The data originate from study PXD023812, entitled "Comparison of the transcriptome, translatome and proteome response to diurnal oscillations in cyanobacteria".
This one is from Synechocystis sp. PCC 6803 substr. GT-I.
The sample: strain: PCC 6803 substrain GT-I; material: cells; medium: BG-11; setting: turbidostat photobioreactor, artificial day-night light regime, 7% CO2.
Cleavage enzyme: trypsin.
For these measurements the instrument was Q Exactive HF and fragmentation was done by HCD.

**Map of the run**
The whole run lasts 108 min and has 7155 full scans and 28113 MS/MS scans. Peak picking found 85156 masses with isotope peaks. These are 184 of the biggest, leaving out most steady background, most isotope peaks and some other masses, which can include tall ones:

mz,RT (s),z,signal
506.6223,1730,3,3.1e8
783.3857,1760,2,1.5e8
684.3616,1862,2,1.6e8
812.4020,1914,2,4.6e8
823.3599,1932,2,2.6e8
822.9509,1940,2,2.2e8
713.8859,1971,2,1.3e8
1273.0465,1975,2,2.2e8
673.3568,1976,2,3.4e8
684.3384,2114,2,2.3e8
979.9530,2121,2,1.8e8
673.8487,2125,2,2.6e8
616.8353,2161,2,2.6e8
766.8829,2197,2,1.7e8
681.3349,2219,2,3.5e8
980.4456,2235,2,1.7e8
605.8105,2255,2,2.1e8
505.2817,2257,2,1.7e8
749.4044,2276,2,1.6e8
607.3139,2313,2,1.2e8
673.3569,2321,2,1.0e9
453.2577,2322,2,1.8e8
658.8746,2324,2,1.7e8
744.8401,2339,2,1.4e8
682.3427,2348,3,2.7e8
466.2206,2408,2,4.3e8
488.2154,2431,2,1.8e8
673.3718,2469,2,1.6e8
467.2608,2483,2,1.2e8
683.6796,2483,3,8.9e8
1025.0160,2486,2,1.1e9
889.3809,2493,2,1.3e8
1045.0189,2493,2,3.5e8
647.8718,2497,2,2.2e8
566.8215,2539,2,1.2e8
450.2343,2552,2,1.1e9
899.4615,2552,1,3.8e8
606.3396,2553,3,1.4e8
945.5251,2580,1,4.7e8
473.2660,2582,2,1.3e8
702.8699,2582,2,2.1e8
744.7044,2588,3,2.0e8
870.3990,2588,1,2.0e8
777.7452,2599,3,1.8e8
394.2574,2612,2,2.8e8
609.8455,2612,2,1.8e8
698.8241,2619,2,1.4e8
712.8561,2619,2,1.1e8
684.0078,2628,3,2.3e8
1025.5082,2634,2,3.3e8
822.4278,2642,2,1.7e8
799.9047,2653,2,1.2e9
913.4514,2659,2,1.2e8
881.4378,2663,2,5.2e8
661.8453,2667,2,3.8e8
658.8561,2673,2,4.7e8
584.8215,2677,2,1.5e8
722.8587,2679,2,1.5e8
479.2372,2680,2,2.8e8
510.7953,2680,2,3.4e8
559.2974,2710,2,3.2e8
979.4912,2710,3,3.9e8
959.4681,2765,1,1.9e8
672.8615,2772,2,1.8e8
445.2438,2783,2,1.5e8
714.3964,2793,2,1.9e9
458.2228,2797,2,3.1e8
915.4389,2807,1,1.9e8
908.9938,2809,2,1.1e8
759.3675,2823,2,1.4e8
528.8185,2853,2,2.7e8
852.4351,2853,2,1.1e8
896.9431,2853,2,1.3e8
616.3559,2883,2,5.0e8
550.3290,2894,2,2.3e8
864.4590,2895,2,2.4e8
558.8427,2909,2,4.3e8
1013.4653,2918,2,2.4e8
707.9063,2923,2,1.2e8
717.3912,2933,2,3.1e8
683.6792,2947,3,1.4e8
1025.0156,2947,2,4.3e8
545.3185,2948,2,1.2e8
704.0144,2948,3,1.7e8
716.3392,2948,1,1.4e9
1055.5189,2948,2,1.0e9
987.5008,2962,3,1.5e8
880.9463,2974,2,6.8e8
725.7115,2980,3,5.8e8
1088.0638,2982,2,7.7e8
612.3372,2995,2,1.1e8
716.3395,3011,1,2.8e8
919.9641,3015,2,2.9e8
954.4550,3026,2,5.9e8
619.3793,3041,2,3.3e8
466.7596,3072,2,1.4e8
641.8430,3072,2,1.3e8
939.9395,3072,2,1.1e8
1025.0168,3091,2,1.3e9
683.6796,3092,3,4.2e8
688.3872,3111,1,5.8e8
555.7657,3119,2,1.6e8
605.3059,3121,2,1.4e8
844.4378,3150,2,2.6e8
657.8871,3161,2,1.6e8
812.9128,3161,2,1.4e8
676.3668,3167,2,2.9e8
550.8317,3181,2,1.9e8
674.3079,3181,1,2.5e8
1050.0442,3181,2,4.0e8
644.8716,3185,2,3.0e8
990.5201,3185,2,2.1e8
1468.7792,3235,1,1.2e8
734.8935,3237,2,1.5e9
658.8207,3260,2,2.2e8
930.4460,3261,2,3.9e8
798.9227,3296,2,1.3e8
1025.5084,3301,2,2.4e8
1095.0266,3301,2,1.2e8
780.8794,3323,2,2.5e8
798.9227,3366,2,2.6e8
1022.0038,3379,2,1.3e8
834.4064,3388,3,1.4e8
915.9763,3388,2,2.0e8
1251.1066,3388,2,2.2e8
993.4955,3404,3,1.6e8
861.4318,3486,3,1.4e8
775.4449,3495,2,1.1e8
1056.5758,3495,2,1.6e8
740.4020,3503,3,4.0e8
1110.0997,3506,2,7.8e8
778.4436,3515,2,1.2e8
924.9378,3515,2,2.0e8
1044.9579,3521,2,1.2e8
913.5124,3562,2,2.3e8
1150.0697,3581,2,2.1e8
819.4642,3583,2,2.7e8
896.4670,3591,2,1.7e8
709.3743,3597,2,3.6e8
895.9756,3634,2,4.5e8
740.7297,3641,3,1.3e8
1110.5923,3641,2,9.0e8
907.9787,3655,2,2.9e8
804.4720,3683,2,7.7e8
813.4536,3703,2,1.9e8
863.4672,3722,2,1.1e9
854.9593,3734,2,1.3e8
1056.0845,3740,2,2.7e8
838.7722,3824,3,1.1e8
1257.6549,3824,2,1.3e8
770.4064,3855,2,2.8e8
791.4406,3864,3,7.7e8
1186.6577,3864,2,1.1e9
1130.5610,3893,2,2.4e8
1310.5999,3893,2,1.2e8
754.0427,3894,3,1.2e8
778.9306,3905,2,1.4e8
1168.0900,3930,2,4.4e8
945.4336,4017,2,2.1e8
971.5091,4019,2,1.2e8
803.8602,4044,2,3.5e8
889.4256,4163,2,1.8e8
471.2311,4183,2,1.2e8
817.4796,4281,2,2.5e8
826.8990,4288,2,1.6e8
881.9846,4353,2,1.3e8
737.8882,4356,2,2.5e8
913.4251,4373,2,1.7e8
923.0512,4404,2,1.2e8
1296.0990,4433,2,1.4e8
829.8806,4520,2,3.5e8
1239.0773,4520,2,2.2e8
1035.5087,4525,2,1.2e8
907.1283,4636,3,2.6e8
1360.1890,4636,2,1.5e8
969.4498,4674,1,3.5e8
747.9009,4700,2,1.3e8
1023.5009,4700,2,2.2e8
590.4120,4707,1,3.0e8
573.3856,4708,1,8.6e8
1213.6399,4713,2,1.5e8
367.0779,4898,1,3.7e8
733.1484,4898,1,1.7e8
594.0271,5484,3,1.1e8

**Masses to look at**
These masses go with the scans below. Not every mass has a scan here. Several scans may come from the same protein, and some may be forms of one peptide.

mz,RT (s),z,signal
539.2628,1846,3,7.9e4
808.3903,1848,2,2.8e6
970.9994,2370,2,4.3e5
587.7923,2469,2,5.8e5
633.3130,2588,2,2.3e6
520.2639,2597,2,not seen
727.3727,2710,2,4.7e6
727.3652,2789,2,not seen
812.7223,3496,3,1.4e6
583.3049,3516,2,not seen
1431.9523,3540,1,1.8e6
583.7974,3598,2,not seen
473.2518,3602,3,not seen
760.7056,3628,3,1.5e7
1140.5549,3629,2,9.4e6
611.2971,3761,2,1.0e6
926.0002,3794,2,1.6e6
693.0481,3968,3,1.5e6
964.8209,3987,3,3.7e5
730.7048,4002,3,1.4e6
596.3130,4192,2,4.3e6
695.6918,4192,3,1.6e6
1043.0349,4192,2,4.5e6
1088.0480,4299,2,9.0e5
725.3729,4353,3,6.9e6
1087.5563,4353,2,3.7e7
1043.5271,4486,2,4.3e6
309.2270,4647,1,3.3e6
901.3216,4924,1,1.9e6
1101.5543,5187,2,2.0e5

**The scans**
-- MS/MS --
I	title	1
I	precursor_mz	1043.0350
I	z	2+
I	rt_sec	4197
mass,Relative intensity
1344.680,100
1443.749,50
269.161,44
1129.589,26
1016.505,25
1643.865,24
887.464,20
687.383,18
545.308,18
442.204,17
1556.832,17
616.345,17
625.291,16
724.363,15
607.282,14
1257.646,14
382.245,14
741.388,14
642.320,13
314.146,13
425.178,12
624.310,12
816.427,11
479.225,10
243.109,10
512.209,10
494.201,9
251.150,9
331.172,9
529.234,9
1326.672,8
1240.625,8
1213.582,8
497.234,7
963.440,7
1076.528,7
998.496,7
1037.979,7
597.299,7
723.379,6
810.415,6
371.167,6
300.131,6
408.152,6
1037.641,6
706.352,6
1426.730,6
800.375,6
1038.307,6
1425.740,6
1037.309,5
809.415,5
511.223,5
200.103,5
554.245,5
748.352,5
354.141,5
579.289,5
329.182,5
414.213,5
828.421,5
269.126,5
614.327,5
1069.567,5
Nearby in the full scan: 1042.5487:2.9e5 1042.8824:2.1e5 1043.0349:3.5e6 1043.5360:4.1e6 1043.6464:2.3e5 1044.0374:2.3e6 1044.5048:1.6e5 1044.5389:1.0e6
Candidates, best first:
1. AAGNQSLVSQLEAEAAYLHL, very high
From: Ssr0692 protein (ssr0692, P74791)
Peaks accounted for: 200.103 -> b3, 243.109 -> int. NQ, 251.150 -> y2-H2O, 269.161 -> y2, 300.131 -> int. GNQ, 314.146 -> b4, 329.182 -> int. QSL, 371.167 -> int. AGNQ, 382.245 -> y3, 414.213 -> int. YLH, 425.178 -> b5-NH3, 442.204 -> b5, 511.223 -> b6-H2O, 512.209 -> b6-NH3, 529.234 -> b6, 545.308 -> y4, 614.327 -> a7, 616.345 -> y5, 624.310 -> b7-H2O, 625.291 -> b7-NH3, 642.320 -> b7, 687.383 -> y6, 723.379 -> b8-H2O, 724.363 -> b8-NH3, 741.388 -> b8, 810.415 -> b9-H2O, 816.427 -> y7, 828.421 -> b9, 887.464 -> y8, 998.496 -> y9-H2O, 1016.505 -> y9, 1069.567 -> b11, 1129.589 -> y10, 1240.625 -> y11-NH3, 1257.646 -> y11, 1326.672 -> y12-H2O, 1344.680 -> y12, 1425.740 -> y13-H2O, 1426.730 -> y13-NH3, 1443.749 -> y13, 1556.832 -> y14, 1643.865 -> y15

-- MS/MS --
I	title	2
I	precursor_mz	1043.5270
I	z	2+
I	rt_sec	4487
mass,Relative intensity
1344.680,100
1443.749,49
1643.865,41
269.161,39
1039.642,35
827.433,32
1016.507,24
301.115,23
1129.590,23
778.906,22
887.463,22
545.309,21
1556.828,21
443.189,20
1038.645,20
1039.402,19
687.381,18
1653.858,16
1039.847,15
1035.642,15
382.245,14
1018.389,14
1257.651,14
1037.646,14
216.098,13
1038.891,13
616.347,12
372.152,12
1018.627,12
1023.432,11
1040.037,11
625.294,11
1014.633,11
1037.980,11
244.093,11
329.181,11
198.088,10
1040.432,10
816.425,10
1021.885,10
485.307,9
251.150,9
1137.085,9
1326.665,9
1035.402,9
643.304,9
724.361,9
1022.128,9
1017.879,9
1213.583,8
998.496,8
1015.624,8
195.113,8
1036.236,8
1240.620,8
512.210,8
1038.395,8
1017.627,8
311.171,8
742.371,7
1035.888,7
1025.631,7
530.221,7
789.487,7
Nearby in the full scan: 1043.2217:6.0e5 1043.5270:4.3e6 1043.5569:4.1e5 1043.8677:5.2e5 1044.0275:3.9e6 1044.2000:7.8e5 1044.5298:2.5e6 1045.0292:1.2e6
Relative to scan 1, this peptide measures about 0.98 Da heavier. The peaks in common include scan 1's y8, y9, y10, y11, y12, y13, y14 and y15. Moved by the same mass: that scan's b5 to 443.189, b6 to 530.221, b7 to 643.304, b8 to 742.371.
Candidates, best first:
1. AAGN[+0.9840]QSLVSQLEAEAAYLHL, moderate
2. AAGNQ[+0.9840]SLVSQLEAEAAYLHL, very low
Positional isomers that this scan does not fully resolve.
From: Ssr0692 protein (ssr0692, P74791)
Fragments explained for the leading candidate: 198.088 -> int. QS-H2O, 216.098 -> int. QS, 244.093 -> int. N[+0.9840]Q, 251.150 -> y2-H2O, 269.161 -> y2, 301.115 -> int. GN[+0.9840]Q, 311.171 -> int. QSL-H2O, 329.181 -> int. QSL, 372.152 -> int. AGN[+0.9840]Q, 382.245 -> y3, 443.189 -> b5, 512.210 -> b6-H2O, 530.221 -> b6, 545.309 -> y4, 616.347 -> y5, 625.294 -> b7-H2O, 643.304 -> b7, 687.381 -> y6, 724.361 -> b8-H2O, 742.371 -> b8, 816.425 -> y7, 887.463 -> y8, 998.496 -> y9-H2O, 1016.507 -> y9, 1129.590 -> y10, 1240.620 -> y11-NH3, 1257.651 -> y11, 1326.665 -> y12-H2O, 1344.680 -> y12, 1443.749 -> y13, 1556.828 -> y14, 1643.865 -> y15

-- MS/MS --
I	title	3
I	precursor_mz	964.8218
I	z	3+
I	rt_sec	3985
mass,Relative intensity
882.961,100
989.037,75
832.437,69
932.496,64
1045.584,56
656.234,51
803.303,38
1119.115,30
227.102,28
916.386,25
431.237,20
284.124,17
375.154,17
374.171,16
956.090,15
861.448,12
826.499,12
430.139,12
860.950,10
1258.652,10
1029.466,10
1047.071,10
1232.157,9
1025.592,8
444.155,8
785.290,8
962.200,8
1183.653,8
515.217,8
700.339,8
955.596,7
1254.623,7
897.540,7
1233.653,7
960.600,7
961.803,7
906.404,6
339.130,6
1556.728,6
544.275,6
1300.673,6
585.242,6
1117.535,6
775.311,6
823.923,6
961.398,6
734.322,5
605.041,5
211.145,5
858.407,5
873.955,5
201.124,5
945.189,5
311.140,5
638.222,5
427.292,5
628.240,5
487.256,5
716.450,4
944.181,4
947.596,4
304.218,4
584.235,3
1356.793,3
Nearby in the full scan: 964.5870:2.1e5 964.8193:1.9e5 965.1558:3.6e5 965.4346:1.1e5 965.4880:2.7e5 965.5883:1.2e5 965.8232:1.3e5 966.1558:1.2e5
Candidates, best first:
1. [-17.0265]-QTC[+57.0215]GPEFLLVTPGVRPLWSAPGDQQR, high
From: Orotidine 5'-phosphate decarboxylase (pyrF, P73761)
Peaks accounted for: 201.124 -> int. VT, 211.145 -> int. PL, 227.102 -> int. PE, 284.124 -> int. GPE, 374.171 -> int. PEF, 427.292 -> int. LLVT, 430.139 -> b4, 431.237 -> y3, 444.155 -> int. C[+57.0215]GPE, 487.256 -> int. PEFL, 628.240 -> a6, 638.222 -> b6-H2O, 656.234 -> b6, 700.339 -> y6, 775.311 -> a7, 785.290 -> b7-H2O, 803.303 -> b7, 823.923 -> y15-NH3(2+), 832.437 -> y15(2+), 858.407 -> y8, 873.955 -> y16-H2O(2+), 882.961 -> y16(2+), 916.386 -> b8, 932.496 -> y17(2+), 989.037 -> y18(2+), 1029.466 -> b9, 1045.584 -> y19(2+), 1119.115 -> y20(2+), 1232.157 -> y22(2+), 1254.623 -> y11

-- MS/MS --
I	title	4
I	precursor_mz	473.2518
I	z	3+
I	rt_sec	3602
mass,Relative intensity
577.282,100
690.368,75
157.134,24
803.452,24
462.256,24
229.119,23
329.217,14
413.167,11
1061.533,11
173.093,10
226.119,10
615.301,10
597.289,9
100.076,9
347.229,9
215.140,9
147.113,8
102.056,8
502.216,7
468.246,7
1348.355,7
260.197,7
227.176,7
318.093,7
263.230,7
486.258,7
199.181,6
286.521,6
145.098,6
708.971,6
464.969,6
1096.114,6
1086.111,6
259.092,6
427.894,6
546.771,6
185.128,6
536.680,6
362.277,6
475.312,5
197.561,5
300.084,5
Candidates, best first:
1. ATAIEELIDDSIK, very high
From: Trigger factor (tig, Q55511)
Peaks accounted for: 102.056 -> E immonium, 145.098 -> a2, 147.113 -> y1, 157.134 -> int. AI-CO, 173.093 -> b2, 185.128 -> int. AI, 199.181 -> int. LI-CO, 226.119 -> b3-H2O, 227.176 -> int. LI, 229.119 -> int. ID, 259.092 -> int. EE, 260.197 -> y2, 300.084 -> int. DDS-H2O, 318.093 -> int. DDS, 329.217 -> y3-H2O, 347.229 -> y3, 462.256 -> y4, 468.246 -> b5-H2O, 486.258 -> b5, 577.282 -> y5, 597.289 -> b6-H2O, 615.301 -> b6, 690.368 -> y6, 803.452 -> y7, 1061.533 -> y9

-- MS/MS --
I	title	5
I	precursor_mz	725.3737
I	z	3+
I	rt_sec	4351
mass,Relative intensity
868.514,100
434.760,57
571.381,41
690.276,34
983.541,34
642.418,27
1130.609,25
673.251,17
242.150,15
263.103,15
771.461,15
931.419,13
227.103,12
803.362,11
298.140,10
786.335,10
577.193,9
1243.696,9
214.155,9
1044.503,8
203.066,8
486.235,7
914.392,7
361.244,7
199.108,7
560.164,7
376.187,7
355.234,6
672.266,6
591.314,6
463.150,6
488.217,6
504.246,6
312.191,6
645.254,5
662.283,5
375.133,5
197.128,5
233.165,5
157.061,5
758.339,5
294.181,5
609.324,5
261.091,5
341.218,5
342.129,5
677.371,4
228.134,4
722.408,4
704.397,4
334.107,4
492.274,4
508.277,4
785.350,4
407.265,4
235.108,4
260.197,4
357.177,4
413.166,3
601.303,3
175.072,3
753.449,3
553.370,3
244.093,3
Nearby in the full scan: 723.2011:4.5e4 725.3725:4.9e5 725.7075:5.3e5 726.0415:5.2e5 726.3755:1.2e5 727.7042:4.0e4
Candidates, best first:
1. SDMENLIQIFDPEAPLTIK, very high
From: Trigger factor (tig, Q55511)
Peaks accounted for: 175.072 -> a2, 199.108 -> int. PE-CO, 203.066 -> b2, 214.155 -> int. IQ-CO, 227.103 -> int. PE, 228.134 -> int. NL, 235.108 -> int. FD-CO, 242.150 -> int. IQ, 244.093 -> int. EN, 260.197 -> y2, 261.091 -> int. ME, 263.103 -> int. FD, 294.181 -> int. PLT-H2O, 298.140 -> int. PEA, 312.191 -> int. PLT, 334.107 -> b3, 341.218 -> int. NLI, 342.129 -> int. DPE, 355.234 -> int. LIQ, 357.177 -> int. ENL, 361.244 -> y3, 375.133 -> int. MEN, 376.187 -> int. IFD, 413.166 -> int. DPEA, 434.760 -> y8(2+), 463.150 -> b4, 488.217 -> int. MENL, 492.274 -> y9(2+), 504.246 -> int. QIFD, 508.277 -> int. PEAPL, 553.370 -> y5-H2O, 560.164 -> b5-NH3, 571.381 -> y5, 577.193 -> b5, 609.324 -> int. PEAPLT, 642.418 -> y6, 662.283 -> a6, 672.266 -> b6-H2O, 673.251 -> b6-NH3, 677.371 -> y12-H2O(2+), 690.276 -> b6, 753.449 -> y7-H2O, 771.461 -> y7, 785.350 -> b7-H2O, 786.335 -> b7-NH3, 803.362 -> b7, 868.514 -> y8, 914.392 -> b8-NH3, 931.419 -> b8, 983.541 -> y9, 1044.503 -> b9, 1130.609 -> y10, 1243.696 -> y11

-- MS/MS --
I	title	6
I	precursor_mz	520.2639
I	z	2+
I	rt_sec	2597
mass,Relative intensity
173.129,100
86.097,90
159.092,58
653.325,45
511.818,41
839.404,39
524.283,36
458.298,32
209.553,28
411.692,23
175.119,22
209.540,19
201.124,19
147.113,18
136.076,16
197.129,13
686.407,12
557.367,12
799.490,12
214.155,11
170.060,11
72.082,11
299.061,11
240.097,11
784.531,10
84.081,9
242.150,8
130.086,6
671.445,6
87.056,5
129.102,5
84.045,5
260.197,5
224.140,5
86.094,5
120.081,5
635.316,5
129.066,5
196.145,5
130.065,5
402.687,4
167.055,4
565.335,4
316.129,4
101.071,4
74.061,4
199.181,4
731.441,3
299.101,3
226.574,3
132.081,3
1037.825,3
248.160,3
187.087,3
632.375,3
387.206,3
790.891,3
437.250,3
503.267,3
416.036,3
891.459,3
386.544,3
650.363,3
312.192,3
Candidates, best first:
1. SLWESYVR, very high
From: Sll0069 protein (sll0069, Q55137)
Peaks accounted for: 72.082 -> V immonium, 84.045 -> E-H2O immonium, 86.097 -> L/I immonium, 136.076 -> Y immonium, 159.092 -> W immonium, 173.129 -> a2, 175.119 -> y1, 201.124 -> b2, 316.129 -> int. WE, 387.206 -> b3, 411.692 -> y6-NH3(2+), 437.250 -> y3, 524.283 -> y4, 635.316 -> y5-H2O, 653.325 -> y5, 839.404 -> y6
Likely co-fragmented peptide: QLIEVPLTK, 2+, precursor 520.82. Ions: 147.113 -> y1, 242.150 -> b2, 248.160 -> y2, 458.298 -> y4, 557.367 -> y5, 686.407 -> y6, 799.490 -> y7

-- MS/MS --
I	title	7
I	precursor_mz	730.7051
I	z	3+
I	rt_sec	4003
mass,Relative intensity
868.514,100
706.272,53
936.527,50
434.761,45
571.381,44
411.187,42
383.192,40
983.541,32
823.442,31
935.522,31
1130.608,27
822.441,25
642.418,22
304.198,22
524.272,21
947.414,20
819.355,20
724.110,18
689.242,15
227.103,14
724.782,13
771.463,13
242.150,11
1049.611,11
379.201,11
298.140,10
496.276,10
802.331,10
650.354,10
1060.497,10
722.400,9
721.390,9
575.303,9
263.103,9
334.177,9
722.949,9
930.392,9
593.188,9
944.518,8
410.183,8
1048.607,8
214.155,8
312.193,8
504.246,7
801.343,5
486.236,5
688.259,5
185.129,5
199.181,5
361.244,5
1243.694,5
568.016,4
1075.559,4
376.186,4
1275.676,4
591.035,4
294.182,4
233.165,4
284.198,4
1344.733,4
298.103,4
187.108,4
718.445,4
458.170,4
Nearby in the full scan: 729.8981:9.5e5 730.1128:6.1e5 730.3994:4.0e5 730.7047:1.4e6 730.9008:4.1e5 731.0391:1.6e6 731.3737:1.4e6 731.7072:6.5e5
Relative to scan 5, the neutral mass is about 15.99 Da heavier. The peaks in common include scan 5's y5, y6, y7, y8, y8(2+), y9, y10 and y11. Shifted by that mass: scan 5's b5 to 593.188, b6 to 706.272, b7 to 819.355, b8 to 947.414, b9 to 1060.497.
Candidates, best first:
1. SDM[+15.9949]ENLIQIFDPEAPLTIK, very high
From: Trigger factor (tig, Q55511)
Peaks accounted for: 214.155 -> int. IQ-CO, 227.103 -> int. PE, 242.150 -> int. IQ, 263.103 -> int. FD, 294.182 -> int. PLT-H2O, 298.140 -> int. PEA, 312.193 -> int. PLT, 361.244 -> y3, 376.186 -> int. IFD, 434.761 -> y8(2+), 504.246 -> int. QIFD, 571.381 -> y5, 593.188 -> b5, 642.418 -> y6, 688.259 -> b6-H2O, 689.242 -> b6-NH3, 706.272 -> b6, 771.463 -> y7, 801.343 -> b7-H2O, 802.331 -> b7-NH3, 819.355 -> b7, 868.514 -> y8, 930.392 -> b8-NH3, 947.414 -> b8, 983.541 -> y9, 1060.497 -> b9, 1130.608 -> y10, 1243.694 -> y11

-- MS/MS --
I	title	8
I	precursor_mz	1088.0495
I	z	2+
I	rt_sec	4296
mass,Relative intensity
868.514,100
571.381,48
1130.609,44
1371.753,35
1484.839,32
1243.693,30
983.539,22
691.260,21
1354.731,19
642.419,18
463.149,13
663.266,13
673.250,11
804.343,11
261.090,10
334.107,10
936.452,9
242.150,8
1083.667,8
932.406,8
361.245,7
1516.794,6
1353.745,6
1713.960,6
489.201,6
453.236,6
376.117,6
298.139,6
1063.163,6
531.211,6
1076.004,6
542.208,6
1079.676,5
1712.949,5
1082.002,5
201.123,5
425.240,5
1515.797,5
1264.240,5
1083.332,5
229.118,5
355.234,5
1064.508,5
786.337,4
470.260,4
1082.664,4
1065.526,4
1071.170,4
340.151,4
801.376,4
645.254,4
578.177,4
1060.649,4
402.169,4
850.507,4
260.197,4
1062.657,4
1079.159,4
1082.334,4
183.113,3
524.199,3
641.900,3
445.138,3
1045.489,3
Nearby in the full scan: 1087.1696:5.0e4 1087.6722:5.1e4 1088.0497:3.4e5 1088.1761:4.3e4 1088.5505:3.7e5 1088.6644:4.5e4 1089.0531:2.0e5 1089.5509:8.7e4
Compared with scan 5, this peptide measures about 0.99 Da heavier. The peaks in common include scan 5's y2, y3, y5, y6, y8, y9, y10 and y11. Shifted by that mass: scan 5's b5 to 578.177, b6 to 691.260, b7 to 804.343, b8 to 932.406, b9 to 1045.489.
Candidates, best first:
1. SDMEN[+0.9840]LIQIFDPEAPLTIK, very high
From: Trigger factor (tig, Q55511)
Peaks accounted for: 201.123 -> int. N[+0.9840]L-CO, 229.118 -> int. N[+0.9840]L, 242.150 -> int. IQ, 260.197 -> y2, 261.090 -> int. ME, 298.139 -> int. PEA, 334.107 -> b3, 355.234 -> int. LIQ, 361.245 -> y3, 376.117 -> int. DME, 445.138 -> b4-H2O, 463.149 -> b4, 470.260 -> int. N[+0.9840]LIQ, 489.201 -> int. MEN[+0.9840]L, 571.381 -> y5, 578.177 -> b5, 642.419 -> y6, 663.266 -> a6, 673.250 -> b6-H2O, 691.260 -> b6, 786.337 -> b7-H2O, 804.343 -> b7, 850.507 -> y8-H2O, 868.514 -> y8, 932.406 -> b8, 983.539 -> y9, 1045.489 -> b9, 1130.609 -> y10, 1243.693 -> y11, 1353.745 -> y12-H2O, 1354.731 -> y12-NH3, 1371.753 -> y12, 1484.839 -> y13, 1712.949 -> y15, 1713.960 -> y15+i

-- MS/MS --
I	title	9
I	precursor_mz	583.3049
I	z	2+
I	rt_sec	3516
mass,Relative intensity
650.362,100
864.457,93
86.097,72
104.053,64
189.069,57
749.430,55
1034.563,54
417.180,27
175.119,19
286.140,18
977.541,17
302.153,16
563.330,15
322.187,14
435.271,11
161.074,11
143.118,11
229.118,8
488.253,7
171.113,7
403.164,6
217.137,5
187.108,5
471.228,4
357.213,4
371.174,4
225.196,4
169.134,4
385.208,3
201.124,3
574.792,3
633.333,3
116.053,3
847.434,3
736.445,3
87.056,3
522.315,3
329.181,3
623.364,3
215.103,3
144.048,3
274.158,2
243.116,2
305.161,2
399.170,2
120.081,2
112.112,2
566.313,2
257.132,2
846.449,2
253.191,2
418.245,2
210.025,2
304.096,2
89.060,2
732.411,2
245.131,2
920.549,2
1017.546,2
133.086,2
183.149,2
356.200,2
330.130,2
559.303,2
Candidates, best first:
1. MGLDVSQLFR, very high
From: Trigger factor (tig, Q55511)
Peaks accounted for: 86.097 -> L/I immonium, 104.053 -> M immonium, 120.081 -> F immonium, 143.118 -> int. GL-CO, 161.074 -> a2, 171.113 -> int. GL, 175.119 -> y1, 187.108 -> int. VS, 189.069 -> b2, 201.124 -> int. LD-CO, 215.103 -> int. DV, 229.118 -> int. LD, 274.158 -> a3, 286.140 -> int. GLD, 302.153 -> b3, 305.161 -> y2-NH3, 322.187 -> y2, 329.181 -> int. SQL, 385.208 -> int. GLDV, 399.170 -> b4-H2O, 417.180 -> b4, 418.245 -> y3-NH3, 435.271 -> y3, 563.330 -> y4, 574.792 -> precursor-NH3(2+), 633.333 -> y5-NH3, 650.362 -> y5, 732.411 -> y6-NH3, 749.430 -> y6, 846.449 -> y7-H2O, 847.434 -> y7-NH3, 864.457 -> y7, 977.541 -> y8, 1017.546 -> y9-NH3, 1034.563 -> y9

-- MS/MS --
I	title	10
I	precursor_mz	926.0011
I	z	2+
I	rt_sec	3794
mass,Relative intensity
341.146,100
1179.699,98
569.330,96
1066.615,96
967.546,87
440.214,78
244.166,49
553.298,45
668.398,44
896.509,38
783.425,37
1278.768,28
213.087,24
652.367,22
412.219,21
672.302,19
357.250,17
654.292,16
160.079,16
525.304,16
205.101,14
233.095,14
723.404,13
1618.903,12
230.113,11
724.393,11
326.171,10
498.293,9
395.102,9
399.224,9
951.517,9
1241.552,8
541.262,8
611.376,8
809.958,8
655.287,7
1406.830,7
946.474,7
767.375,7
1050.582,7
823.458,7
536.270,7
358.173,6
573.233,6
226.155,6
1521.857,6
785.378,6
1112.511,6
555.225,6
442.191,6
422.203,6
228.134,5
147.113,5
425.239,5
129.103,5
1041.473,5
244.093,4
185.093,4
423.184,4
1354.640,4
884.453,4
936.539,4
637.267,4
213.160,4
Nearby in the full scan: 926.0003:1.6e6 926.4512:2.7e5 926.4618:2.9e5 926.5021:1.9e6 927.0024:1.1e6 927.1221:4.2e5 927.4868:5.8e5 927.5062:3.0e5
Candidates, best first:
1. MTPDQVIVALDVPDLPK, very high
From: Orotidine 5'-phosphate decarboxylase (pyrF, P73761)
Peaks accounted for: 129.103 -> y1-H2O, 147.113 -> y1, 185.093 -> int. PD-CO, 205.101 -> a2, 213.087 -> int. PD, 213.160 -> int. VI, 226.155 -> y2-H2O, 228.134 -> int. QV, 233.095 -> b2, 244.093 -> int. DQ, 244.166 -> y2, 326.171 -> int. PDL, 341.146 -> int. PDQ, 357.250 -> y3, 399.224 -> int. VALD, 425.239 -> int. LDVP, 440.214 -> int. PDQV, 442.191 -> int. TPDQ, 553.298 -> int. PDQVI, 555.225 -> b5-H2O, 569.330 -> y5, 573.233 -> b5, 652.367 -> int. PDQVIV, 654.292 -> b6-H2O, 668.398 -> y6, 672.302 -> b6, 767.375 -> b7-H2O, 783.425 -> y7, 809.958 -> y15(2+), 884.453 -> b8, 896.509 -> y8, 967.546 -> y9, 1066.615 -> y10, 1179.699 -> y11, 1278.768 -> y12, 1406.830 -> y13, 1521.857 -> y14, 1618.903 -> y15

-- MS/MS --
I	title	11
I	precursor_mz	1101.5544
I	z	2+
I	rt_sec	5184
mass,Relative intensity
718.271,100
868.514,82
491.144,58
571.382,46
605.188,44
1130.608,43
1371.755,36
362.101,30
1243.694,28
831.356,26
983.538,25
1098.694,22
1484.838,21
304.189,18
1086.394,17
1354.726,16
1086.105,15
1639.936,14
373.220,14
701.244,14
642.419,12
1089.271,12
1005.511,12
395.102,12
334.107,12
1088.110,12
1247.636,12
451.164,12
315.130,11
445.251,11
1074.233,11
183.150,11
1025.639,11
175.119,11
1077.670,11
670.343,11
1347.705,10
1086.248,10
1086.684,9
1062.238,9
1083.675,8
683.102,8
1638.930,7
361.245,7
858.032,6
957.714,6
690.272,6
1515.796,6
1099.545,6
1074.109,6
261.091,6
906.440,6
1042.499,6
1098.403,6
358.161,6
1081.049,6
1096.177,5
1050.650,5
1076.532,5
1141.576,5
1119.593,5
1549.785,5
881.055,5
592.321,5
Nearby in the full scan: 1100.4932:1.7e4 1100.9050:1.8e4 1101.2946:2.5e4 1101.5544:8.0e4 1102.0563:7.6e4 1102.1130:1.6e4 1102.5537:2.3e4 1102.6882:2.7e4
Compared with scan 5, the neutral mass is about 27.99 Da heavier. Shared peaks include that scan's y3, y5, y6, y8, y9, y10 and y11. Shifted by that mass: scan 5's b3 to 362.101, b4 to 491.144, b5 to 605.188, b6 to 718.271, b7 to 831.356.
Candidates, best first:
1. [+27.9949]-SDMENLIQIFDPEAPLTIK, moderate
2. S[+27.9949]DMENLIQIFDPEAPLTIK, very low
Positional isomers that this scan does not fully resolve.
From: Trigger factor (tig, Q55511)
Fragments explained for the leading candidate: 261.091 -> int. ME, 334.107 -> a3, 361.245 -> y3, 362.101 -> b3, 491.144 -> b4, 571.382 -> y5, 605.188 -> b5, 642.419 -> y6, 690.272 -> a6, 701.244 -> b6-NH3, 718.271 -> b6, 831.356 -> b7, 868.514 -> y8, 983.538 -> y9, 1130.608 -> y10, 1243.694 -> y11, 1354.726 -> y12-NH3, 1371.755 -> y12, 1484.838 -> y13

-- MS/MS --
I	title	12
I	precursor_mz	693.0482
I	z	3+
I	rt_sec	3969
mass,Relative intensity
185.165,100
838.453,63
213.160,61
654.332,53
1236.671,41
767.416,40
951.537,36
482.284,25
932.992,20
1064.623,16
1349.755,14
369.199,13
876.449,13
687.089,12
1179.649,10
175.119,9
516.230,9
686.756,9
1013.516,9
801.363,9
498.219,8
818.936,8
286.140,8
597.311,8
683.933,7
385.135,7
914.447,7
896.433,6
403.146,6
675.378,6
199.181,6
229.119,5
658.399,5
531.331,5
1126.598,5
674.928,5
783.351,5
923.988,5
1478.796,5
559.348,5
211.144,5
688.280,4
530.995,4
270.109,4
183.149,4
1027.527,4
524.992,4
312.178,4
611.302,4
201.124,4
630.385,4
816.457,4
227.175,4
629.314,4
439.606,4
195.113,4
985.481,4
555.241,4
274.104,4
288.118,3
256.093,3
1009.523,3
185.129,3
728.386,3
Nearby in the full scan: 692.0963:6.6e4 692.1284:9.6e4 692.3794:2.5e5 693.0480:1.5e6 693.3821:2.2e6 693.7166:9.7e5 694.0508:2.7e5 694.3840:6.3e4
Candidates, best first:
1. VILDGTELGDLLALGDIGHR, very high
From: Sll1913 protein (sll1913, P73250)
Peaks accounted for: 175.119 -> y1, 185.129 -> int. LA, 185.165 -> a2, 199.181 -> int. IL-CO, 201.124 -> int. LD-CO, 213.160 -> b2, 227.175 -> int. IL, 229.119 -> int. LD, 256.093 -> int. DGT-H2O, 270.109 -> int. GTE-H2O, 274.104 -> int. DGT, 286.140 -> int. LDG, 288.118 -> int. GTE, 312.178 -> y2, 369.199 -> y3, 403.146 -> int. DGTE, 482.284 -> y4, 597.311 -> y5, 654.332 -> y6, 675.378 -> y13(2+), 728.386 -> b7, 767.416 -> y7, 818.936 -> y16(2+), 838.453 -> y8, 876.449 -> y17(2+), 923.988 -> y18-H2O(2+), 932.992 -> y18(2+), 951.537 -> y9, 1013.516 -> b10, 1064.623 -> y10, 1126.598 -> b11, 1179.649 -> y11, 1236.671 -> y12, 1349.755 -> y13, 1478.796 -> y14

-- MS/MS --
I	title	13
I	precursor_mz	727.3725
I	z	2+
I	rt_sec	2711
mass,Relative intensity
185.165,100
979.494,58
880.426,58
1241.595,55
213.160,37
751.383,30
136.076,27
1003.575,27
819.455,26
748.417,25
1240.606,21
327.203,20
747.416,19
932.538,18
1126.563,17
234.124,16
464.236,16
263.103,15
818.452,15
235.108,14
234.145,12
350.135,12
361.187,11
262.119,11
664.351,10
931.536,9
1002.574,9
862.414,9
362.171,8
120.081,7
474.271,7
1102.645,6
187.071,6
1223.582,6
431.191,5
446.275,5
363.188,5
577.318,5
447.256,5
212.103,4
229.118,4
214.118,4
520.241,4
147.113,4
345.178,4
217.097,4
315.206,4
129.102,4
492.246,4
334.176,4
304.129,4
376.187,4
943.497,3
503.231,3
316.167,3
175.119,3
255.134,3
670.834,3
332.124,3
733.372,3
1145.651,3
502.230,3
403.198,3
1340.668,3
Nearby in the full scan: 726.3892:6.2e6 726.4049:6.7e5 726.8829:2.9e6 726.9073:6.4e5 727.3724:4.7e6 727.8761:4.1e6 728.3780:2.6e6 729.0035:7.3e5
Candidates, best first:
1. LVN[+0.9840]FVESSLTESK, low
2. LVNFVESSLTESK picked at isotope +1, low
Either deamidation, or the instrument picked a heavier isotope.
From: Trigger factor (tig, Q55511)
Fragments explained for the leading candidate: 120.081 -> F immonium, 129.102 -> y1-H2O, 147.113 -> y1, 185.165 -> a2, 213.160 -> b2, 229.118 -> int. VE, 234.145 -> y2, 235.108 -> int. N[+0.9840]F-CO, 263.103 -> int. N[+0.9840]F, 345.178 -> y3-H2O, 362.171 -> int. VN[+0.9840]F, 363.188 -> y3, 376.187 -> int. FVE, 464.236 -> y4, 577.318 -> y5, 664.351 -> y6, 670.834 -> y12(2+), 733.372 -> y7-H2O, 751.383 -> y7, 862.414 -> y8-H2O, 880.426 -> y8, 979.494 -> y9, 1126.563 -> y10, 1223.582 -> y11-H2O, 1241.595 -> y11, 1340.668 -> y12

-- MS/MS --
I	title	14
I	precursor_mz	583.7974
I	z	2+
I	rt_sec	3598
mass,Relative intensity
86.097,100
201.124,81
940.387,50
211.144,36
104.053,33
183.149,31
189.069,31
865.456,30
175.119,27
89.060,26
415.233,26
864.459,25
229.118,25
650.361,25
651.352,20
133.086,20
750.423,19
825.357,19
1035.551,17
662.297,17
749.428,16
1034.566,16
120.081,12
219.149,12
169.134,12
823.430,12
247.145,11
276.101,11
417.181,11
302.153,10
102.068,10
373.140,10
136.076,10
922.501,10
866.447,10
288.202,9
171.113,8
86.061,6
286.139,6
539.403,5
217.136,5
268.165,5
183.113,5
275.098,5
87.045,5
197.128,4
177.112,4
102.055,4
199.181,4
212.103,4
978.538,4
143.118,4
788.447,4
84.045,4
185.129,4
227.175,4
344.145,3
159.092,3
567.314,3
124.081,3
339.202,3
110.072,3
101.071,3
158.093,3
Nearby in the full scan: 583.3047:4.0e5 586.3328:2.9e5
Relative to scan 9, this peptide measures about 0.99 Da heavier. Shared peaks include scan 9's b2, b3, b4 and y1. Shifted by that mass: that scan's y5 to 651.352, y6 to 750.423, y7 to 865.456, y8 to 978.538, y9 to 1035.551.
Candidates, best first:
1. MGLDVSQ[+0.9840]LFR, high
From: Trigger factor (tig, Q55511)
Peaks accounted for: 86.097 -> L/I immonium, 104.053 -> M immonium, 120.081 -> F immonium, 158.093 -> y1-NH3, 175.119 -> y1, 189.069 -> b2, 286.139 -> int. GLD, 302.153 -> b3, 417.181 -> b4, 651.352 -> y5, 750.423 -> y6, 865.456 -> y7, 978.538 -> y8, 1035.551 -> y9

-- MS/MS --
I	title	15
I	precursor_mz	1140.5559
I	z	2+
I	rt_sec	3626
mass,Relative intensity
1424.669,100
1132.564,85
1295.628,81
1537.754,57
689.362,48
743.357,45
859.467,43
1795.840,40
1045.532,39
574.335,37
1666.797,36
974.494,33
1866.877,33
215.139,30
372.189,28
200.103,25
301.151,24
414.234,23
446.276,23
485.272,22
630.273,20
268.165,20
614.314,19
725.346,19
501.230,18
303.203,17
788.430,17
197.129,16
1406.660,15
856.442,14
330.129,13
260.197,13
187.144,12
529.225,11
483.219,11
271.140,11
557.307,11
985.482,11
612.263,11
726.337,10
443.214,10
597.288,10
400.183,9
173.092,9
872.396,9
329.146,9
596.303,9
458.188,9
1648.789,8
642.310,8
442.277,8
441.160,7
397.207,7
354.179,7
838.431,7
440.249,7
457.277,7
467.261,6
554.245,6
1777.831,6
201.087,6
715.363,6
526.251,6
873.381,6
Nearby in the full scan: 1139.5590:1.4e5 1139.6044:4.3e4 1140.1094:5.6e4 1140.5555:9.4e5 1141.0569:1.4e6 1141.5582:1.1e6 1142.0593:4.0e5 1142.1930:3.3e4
Candidates, best first:
1. ITAQAEEIEYSADAVDQWLK, very high
From: Trigger factor (tig, Q55511)
Peaks accounted for: 173.092 -> int. TA, 187.144 -> a2, 197.129 -> b2-H2O, 200.103 -> int. AQ, 201.087 -> int. AE, 215.139 -> b2, 260.197 -> y2, 268.165 -> b3-H2O, 271.140 -> int. AQA, 301.151 -> int. TAQ, 329.146 -> int. QAE, 330.129 -> int. AEE, 372.189 -> int. TAQA, 397.207 -> b4-NH3, 400.183 -> int. AQAE, 414.234 -> b4, 443.214 -> int. AEEI, 446.276 -> y3, 457.277 -> a5, 458.188 -> int. QAEE, 467.261 -> b5-H2O, 485.272 -> b5, 557.307 -> y4-NH3, 574.335 -> y4, 596.303 -> b6-H2O, 597.288 -> b6-NH3, 614.314 -> b6, 689.362 -> y5, 715.363 -> a7, 725.346 -> b7-H2O, 726.337 -> b7-NH3, 743.357 -> b7, 788.430 -> y6, 838.431 -> b8-H2O, 856.442 -> b8, 859.467 -> y7, 974.494 -> y8, 985.482 -> b9, 1045.532 -> y9, 1132.564 -> y10, 1295.628 -> y11, 1406.660 -> y12-H2O, 1424.669 -> y12, 1537.754 -> y13, 1648.789 -> y14-H2O, 1666.797 -> y14, 1777.831 -> y15-H2O, 1795.840 -> y15, 1866.877 -> y16

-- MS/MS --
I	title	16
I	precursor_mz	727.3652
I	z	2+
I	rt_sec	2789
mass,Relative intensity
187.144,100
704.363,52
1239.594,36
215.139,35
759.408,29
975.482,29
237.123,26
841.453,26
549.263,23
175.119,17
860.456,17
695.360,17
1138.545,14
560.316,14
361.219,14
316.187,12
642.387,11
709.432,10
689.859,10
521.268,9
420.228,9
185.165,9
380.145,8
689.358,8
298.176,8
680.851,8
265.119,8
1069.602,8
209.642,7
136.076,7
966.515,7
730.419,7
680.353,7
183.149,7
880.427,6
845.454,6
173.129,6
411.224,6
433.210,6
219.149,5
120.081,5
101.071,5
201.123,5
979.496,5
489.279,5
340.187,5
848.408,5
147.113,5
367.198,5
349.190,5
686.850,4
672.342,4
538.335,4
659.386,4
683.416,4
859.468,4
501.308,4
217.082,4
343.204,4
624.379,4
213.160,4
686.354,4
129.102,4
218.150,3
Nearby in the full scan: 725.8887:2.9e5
Candidates, best first:
1. TITYDTPLEAMAK, very high
From: Sll0069 protein (sll0069, Q55137)
Peaks accounted for: 129.102 -> y1-H2O, 136.076 -> Y immonium, 147.113 -> y1, 187.144 -> a2, 201.123 -> y2-NH3, 215.139 -> b2, 217.082 -> int. DT, 218.150 -> y2, 237.123 -> int. TY-CO, 265.119 -> int. TY, 298.176 -> b3-H2O, 316.187 -> b3, 340.187 -> int. PLE, 349.190 -> y3, 380.145 -> int. TYD, 411.224 -> int. PLEA, 420.228 -> y4, 759.408 -> y7, 860.456 -> y8, 975.482 -> y9, 1138.545 -> y10, 1239.594 -> y11

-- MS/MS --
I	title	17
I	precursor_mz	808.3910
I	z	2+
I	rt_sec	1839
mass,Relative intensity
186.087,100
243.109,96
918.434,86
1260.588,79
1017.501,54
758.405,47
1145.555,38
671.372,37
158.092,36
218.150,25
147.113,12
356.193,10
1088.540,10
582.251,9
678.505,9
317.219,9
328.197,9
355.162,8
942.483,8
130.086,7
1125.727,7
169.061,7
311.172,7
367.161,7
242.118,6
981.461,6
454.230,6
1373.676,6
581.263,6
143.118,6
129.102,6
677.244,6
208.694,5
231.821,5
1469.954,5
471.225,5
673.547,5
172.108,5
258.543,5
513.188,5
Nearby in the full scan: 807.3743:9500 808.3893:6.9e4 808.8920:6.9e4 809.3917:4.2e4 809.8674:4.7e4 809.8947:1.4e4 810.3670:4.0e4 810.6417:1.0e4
Candidates, best first:
1. NAGIDGAVC[+57.0215]SPQEVAK, very high
From: Orotidine 5'-phosphate decarboxylase (pyrF, P73761)
Peaks accounted for: 129.102 -> y1-H2O, 130.086 -> y1-NH3, 147.113 -> y1, 158.092 -> a2, 169.061 -> b2-NH3, 186.087 -> b2, 218.150 -> y2, 243.109 -> b3, 317.219 -> y3, 328.197 -> a4, 355.162 -> int. PQE, 356.193 -> b4, 454.230 -> int. PQEV, 581.263 -> b7-H2O, 582.251 -> b7-NH3, 671.372 -> y6, 758.405 -> y7, 918.434 -> y8, 1017.501 -> y9, 1088.540 -> y10, 1145.555 -> y11, 1260.588 -> y12, 1373.676 -> y13

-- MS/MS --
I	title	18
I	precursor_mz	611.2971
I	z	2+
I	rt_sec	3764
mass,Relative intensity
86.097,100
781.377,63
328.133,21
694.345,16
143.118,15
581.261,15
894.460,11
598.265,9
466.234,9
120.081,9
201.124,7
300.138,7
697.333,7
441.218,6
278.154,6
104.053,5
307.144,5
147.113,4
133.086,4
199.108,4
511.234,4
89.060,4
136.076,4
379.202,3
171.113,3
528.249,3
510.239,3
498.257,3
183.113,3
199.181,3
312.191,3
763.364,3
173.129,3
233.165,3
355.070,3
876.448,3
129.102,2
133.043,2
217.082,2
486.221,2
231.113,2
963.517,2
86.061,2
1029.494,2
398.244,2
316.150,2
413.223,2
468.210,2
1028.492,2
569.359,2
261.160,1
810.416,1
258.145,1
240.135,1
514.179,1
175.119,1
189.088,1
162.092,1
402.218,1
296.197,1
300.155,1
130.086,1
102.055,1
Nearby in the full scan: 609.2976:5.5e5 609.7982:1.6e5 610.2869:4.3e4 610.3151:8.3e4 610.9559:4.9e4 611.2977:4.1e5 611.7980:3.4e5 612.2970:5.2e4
Candidates, best first:
1. C[+39.9949]ALLSIDSTMK, moderate
From: Sll0069 protein (sll0069, Q55137), if the peptide is right
Peaks accounted for: 86.097 -> L/I immonium, 104.053 -> M immonium, 129.102 -> y1-H2O, 130.086 -> y1-NH3, 147.113 -> y1, 173.129 -> int. LS-CO, 183.113 -> int. LS-H2O, 189.088 -> int. ST, 201.124 -> int. LS, 278.154 -> y2, 300.138 -> a3, 316.150 -> int. SID, 328.133 -> b3, 379.202 -> y3, 413.223 -> a4, 441.218 -> b4, 466.234 -> y4, 510.239 -> b5-H2O, 528.249 -> b5, 581.261 -> y5, 694.345 -> y6, 763.364 -> y7-H2O, 781.377 -> y7, 876.448 -> y8-H2O, 894.460 -> y8

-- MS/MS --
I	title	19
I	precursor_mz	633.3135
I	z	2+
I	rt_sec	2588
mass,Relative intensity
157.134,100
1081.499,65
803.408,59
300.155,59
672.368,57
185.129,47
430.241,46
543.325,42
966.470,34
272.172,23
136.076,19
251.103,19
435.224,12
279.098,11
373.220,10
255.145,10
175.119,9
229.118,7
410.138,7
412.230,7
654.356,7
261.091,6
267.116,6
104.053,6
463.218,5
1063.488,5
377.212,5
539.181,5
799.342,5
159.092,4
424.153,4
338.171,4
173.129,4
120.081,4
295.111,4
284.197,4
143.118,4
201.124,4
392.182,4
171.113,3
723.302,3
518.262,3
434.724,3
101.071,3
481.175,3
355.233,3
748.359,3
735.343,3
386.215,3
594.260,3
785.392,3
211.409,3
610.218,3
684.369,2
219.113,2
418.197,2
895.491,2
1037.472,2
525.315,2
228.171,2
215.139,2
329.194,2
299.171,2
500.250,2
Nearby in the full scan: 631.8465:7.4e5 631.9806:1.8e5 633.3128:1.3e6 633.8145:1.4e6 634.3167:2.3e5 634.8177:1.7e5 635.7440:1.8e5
Candidates, best first:
1. ALDYMEIGTPR, very high
From: prolycopene isomerase (sll0033, Q55455)
Peaks accounted for: 104.053 -> M immonium, 136.076 -> Y immonium, 143.118 -> int. IG-CO, 157.134 -> a2, 171.113 -> int. IG, 175.119 -> y1, 185.129 -> b2, 201.124 -> int. LD-CO, 229.118 -> int. LD, 251.103 -> int. DY-CO, 255.145 -> y2-NH3, 261.091 -> int. ME, 267.116 -> int. YM-CO, 272.172 -> y2, 279.098 -> int. DY, 295.111 -> int. YM, 300.155 -> b3, 373.220 -> y3, 392.182 -> int. LDY, 410.138 -> int. DYM, 412.230 -> y4-H2O, 424.153 -> int. YME, 430.241 -> y4, 435.224 -> a4, 463.218 -> b4, 525.315 -> y5-H2O, 539.181 -> int. DYME, 543.325 -> y5, 594.260 -> b5, 654.356 -> y6-H2O, 672.368 -> y6, 723.302 -> b6, 785.392 -> y7-H2O, 803.408 -> y7, 966.470 -> y8, 1063.488 -> y9-H2O, 1081.499 -> y9

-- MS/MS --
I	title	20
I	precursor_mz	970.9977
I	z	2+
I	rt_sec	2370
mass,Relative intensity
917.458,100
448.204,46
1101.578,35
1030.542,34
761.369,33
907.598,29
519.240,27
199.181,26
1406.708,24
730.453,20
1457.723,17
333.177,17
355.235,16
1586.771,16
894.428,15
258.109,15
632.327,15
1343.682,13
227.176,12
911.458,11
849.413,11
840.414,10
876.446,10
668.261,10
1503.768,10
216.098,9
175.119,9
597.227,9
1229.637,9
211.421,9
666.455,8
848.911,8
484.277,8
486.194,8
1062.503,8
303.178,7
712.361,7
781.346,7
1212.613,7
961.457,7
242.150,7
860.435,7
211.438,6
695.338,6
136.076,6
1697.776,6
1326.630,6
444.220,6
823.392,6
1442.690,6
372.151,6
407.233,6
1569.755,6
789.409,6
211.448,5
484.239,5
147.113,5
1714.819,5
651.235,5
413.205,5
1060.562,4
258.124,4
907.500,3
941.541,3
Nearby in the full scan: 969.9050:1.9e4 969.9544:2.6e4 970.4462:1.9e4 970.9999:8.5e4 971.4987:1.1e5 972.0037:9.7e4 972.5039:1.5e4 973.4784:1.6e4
Candidates, best first:
1. IIQENNQAIGVELAN[+0.9840]GEK, very high
From: prolycopene isomerase (sll0033, Q55455)
Peaks accounted for: 147.113 -> y1, 199.181 -> a2, 227.176 -> b2, 242.150 -> int. IQ, 258.109 -> int. QE, 333.177 -> y3, 355.235 -> b3, 372.151 -> int. QEN, 448.204 -> y4, 484.277 -> b4, 486.194 -> int. QENN, 519.240 -> y5, 632.327 -> y6, 695.338 -> b6-NH3, 712.361 -> b6, 761.369 -> y7, 823.392 -> b7-NH3, 840.414 -> b7, 848.911 -> y16-H2O(2+), 849.413 -> y16-H2O(2+)+i, 860.435 -> y8, 894.428 -> b8-NH3, 911.458 -> b8, 917.458 -> y9, 1030.542 -> y10, 1101.578 -> y11, 1212.613 -> y12-NH3, 1229.637 -> y12, 1343.682 -> y13, 1457.723 -> y14, 1586.771 -> y15, 1714.819 -> y16

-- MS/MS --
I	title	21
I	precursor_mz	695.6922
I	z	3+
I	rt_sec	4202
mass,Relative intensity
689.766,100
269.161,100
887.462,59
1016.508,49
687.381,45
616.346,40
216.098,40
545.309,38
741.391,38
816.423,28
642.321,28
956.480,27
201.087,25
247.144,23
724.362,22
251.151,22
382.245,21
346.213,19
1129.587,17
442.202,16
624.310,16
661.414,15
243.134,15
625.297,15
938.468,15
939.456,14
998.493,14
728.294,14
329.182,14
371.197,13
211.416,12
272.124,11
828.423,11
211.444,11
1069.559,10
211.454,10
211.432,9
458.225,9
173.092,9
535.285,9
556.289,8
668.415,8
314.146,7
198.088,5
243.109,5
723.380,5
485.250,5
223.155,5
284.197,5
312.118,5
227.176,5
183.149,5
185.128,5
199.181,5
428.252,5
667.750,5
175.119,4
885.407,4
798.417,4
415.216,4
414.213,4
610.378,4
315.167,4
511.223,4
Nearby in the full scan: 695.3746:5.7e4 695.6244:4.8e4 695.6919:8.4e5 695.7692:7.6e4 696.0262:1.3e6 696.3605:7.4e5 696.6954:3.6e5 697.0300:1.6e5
The same neutral mass as scan 1, at another charge and at about the same time. Shared peaks include scan 1's y3, y4, y5, y6, y7, y8, y9 and y10.
Candidates, best first:
1. AAGNQSLVSQLEAEAAYLHL, very high
From: Ssr0692 protein (ssr0692, P74791)
Peaks accounted for: 173.092 -> int. EA-CO, 198.088 -> int. QS-H2O, 201.087 -> int. EA, 216.098 -> int. QS, 243.109 -> int. NQ, 243.134 -> int. LE, 251.151 -> y2-H2O, 269.161 -> y2, 272.124 -> int. AEA, 314.146 -> b4, 315.167 -> int. VSQ, 329.182 -> int. QSL, 382.245 -> y3, 414.213 -> a5, 428.252 -> int. QSLV, 442.202 -> b5, 458.225 -> int. SQLE, 485.250 -> int. AYLH, 511.223 -> b6-H2O, 545.309 -> y4, 556.289 -> y10-H2O(2+), 616.346 -> y5, 624.310 -> b7-H2O, 625.297 -> b7-NH3, 642.321 -> b7, 687.381 -> y6, 723.380 -> b8-H2O, 724.362 -> b8-NH3, 741.391 -> b8, 798.417 -> y7-H2O, 816.423 -> y7, 828.423 -> b9, 887.462 -> y8, 938.468 -> b10-H2O, 939.456 -> b10-NH3, 956.480 -> b10, 998.493 -> y9-H2O, 1016.508 -> y9, 1069.559 -> b11, 1129.587 -> y10

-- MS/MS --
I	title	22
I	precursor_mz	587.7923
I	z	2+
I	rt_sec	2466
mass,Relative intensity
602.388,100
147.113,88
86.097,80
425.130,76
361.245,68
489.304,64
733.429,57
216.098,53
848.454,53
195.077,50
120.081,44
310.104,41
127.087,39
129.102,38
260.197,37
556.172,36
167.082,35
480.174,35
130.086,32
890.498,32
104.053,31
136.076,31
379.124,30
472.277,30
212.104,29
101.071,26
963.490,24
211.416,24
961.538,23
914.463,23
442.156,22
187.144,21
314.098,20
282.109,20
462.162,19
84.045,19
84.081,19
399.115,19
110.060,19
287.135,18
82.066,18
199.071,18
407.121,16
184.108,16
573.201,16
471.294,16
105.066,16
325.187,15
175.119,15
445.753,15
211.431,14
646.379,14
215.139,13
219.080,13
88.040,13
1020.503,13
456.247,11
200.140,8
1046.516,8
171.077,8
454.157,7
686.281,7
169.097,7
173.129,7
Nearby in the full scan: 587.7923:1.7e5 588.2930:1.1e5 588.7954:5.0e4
Candidates, best first:
1. [+26.0157]-QGDDMLQTLK, low
From: Trigger factor (tig, Q55511), if the peptide is right
Peaks accounted for: 84.045 -> Q-NH3 immonium, 84.081 -> K-NH3 immonium, 86.097 -> L/I immonium, 88.040 -> D immonium, 101.071 -> Q immonium, 104.053 -> M immonium, 127.087 -> a1, 129.102 -> y1-H2O, 130.086 -> y1-NH3, 147.113 -> y1, 184.108 -> a2, 187.144 -> int. TL-CO, 195.077 -> b2-NH3, 212.104 -> b2, 215.139 -> int. TL, 260.197 -> y2, 310.104 -> b3-NH3, 361.245 -> y3, 425.130 -> b4-NH3, 442.156 -> b4, 471.294 -> y4-H2O, 472.277 -> y4-NH3, 489.304 -> y4, 556.172 -> b5-NH3, 573.201 -> b5, 602.388 -> y5, 686.281 -> b6, 733.429 -> y6, 848.454 -> y7, 963.490 -> y8, 1020.503 -> y9

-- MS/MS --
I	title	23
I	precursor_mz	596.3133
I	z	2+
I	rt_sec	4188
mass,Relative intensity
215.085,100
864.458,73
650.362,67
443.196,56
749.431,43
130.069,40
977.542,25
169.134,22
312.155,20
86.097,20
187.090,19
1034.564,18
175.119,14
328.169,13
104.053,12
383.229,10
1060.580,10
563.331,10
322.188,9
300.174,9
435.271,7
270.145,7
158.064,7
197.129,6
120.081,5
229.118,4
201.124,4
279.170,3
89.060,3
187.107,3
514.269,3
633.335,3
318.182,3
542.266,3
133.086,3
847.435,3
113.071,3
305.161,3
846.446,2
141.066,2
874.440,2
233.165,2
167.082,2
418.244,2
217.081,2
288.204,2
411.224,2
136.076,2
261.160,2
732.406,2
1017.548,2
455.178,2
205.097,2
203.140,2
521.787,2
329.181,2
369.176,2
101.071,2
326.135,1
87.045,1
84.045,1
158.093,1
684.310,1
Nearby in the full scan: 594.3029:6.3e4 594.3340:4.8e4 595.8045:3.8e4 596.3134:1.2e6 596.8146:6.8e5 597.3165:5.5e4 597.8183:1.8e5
Relative to scan 9, this peptide measures about 26.02 Da heavier. Recurring here: scan 9's y2, y3, y4, y5, y6, y7, y8 and y9. Shifted by that mass: scan 9's b2 to 215.085, b3 to 328.169, b4 to 443.196.
Candidates, best first:
1. [+26.0157]-MGLDVSQLFR, high
From: Trigger factor (tig, Q55511)
Peaks accounted for: 84.045 -> Q-NH3 immonium, 86.097 -> L/I immonium, 101.071 -> Q immonium, 104.053 -> M immonium, 120.081 -> F immonium, 130.069 -> a1, 158.064 -> b1, 158.093 -> y1-NH3, 175.119 -> y1, 187.090 -> a2, 187.107 -> int. VS, 201.124 -> int. LD-CO, 215.085 -> b2, 229.118 -> int. LD, 233.165 -> int. LF-CO, 261.160 -> int. LF, 300.174 -> a3, 305.161 -> y2-NH3, 322.188 -> y2, 328.169 -> b3, 329.181 -> int. SQL, 418.244 -> y3-NH3, 435.271 -> y3, 443.196 -> b4, 514.269 -> a5, 542.266 -> b5, 563.331 -> y4, 633.335 -> y5-NH3, 650.362 -> y5, 732.406 -> y6-NH3, 749.431 -> y6, 846.446 -> y7-H2O, 847.435 -> y7-NH3, 864.458 -> y7, 977.542 -> y8, 1034.564 -> y9

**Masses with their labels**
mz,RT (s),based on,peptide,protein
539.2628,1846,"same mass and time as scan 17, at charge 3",NAGIDGAVC[+57.0215]SPQEVAK,pyrF
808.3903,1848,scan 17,NAGIDGAVC[+57.0215]SPQEVAK,pyrF
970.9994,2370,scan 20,IIQENNQAIGVELAN[+0.9840]GEK,prolycopene isomerase (Q55455)
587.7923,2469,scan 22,[+26.0157]-QGDDMLQTLK (uncertain),"tig, if the peptide is right"
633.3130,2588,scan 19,ALDYMEIGTPR,prolycopene isomerase (Q55455)
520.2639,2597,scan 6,SLWESYVR,Sll0069 protein (Q55137)
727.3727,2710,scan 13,LVN[+0.9840]FVESSLTESK (uncertain),tig
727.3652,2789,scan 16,TITYDTPLEAMAK,Sll0069 protein (Q55137)
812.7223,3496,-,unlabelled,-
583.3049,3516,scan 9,MGLDVSQLFR,tig
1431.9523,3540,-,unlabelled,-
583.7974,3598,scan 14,MGLDVSQ[+0.9840]LFR,tig
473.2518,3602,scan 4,ATAIEELIDDSIK,tig
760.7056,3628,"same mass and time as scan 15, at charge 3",ITAQAEEIEYSADAVDQWLK,tig
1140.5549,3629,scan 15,ITAQAEEIEYSADAVDQWLK,tig
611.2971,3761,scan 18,C[+39.9949]ALLSIDSTMK (uncertain),"Sll0069 protein (Q55137), if the peptide is right"
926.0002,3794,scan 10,MTPDQVIVALDVPDLPK,pyrF
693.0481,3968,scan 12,VILDGTELGDLLALGDIGHR,Sll1913 protein (P73250)
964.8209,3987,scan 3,[-17.0265]-QTC[+57.0215]GPEFLLVTPGVRPLWSAPGDQQR,pyrF
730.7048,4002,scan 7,SDM[+15.9949]ENLIQIFDPEAPLTIK,tig
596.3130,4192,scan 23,[+26.0157]-MGLDVSQLFR,tig
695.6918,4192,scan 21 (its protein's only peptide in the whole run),AAGNQSLVSQLEAEAAYLHL,Ssr0692 protein (P74791) (rests on one peptide)
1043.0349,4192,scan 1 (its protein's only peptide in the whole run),AAGNQSLVSQLEAEAAYLHL,Ssr0692 protein (P74791) (rests on one peptide)
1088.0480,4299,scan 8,SDMEN[+0.9840]LIQIFDPEAPLTIK,tig
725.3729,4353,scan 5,SDMENLIQIFDPEAPLTIK,tig
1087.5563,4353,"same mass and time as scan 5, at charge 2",SDMENLIQIFDPEAPLTIK,tig
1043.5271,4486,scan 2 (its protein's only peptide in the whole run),AAGN[+0.9840]QSLVSQLEAEAAYLHL (site uncertain),Ssr0692 protein (P74791) (rests on one peptide)
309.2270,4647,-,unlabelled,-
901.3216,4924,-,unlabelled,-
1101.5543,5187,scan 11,[+27.9949]-SDMENLIQIFDPEAPLTIK (site uncertain),tig

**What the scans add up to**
- Scans 3, 10 and 17: 3 peptides of Orotidine 5'-phosphate decarboxylase (pyrF, P73761). These scans cover residues 1-17, 148-163 and 166-191 of its 231 residues.
- Scans 4, 5, 7, 8, 9, 11, 13, 14, 15 and 23: 5 peptides of Trigger factor (tig, Q55511). These scans cover residues 65-77, 95-113, 132-151, 340-349 and 413-425 of its 471 residues. Scan 22 may belong here too.
- Scans 6 and 16: 2 peptides of Sll0069 protein (sll0069, Q55137). These scans cover residues 162-174 and 224-231 of its 256 residues. Scan 18 may belong here too.
- Scans 19 and 20: 2 peptides of prolycopene isomerase (sll0033, Q55455). These scans cover residues 261-278 and 420-430 of its 501 residues.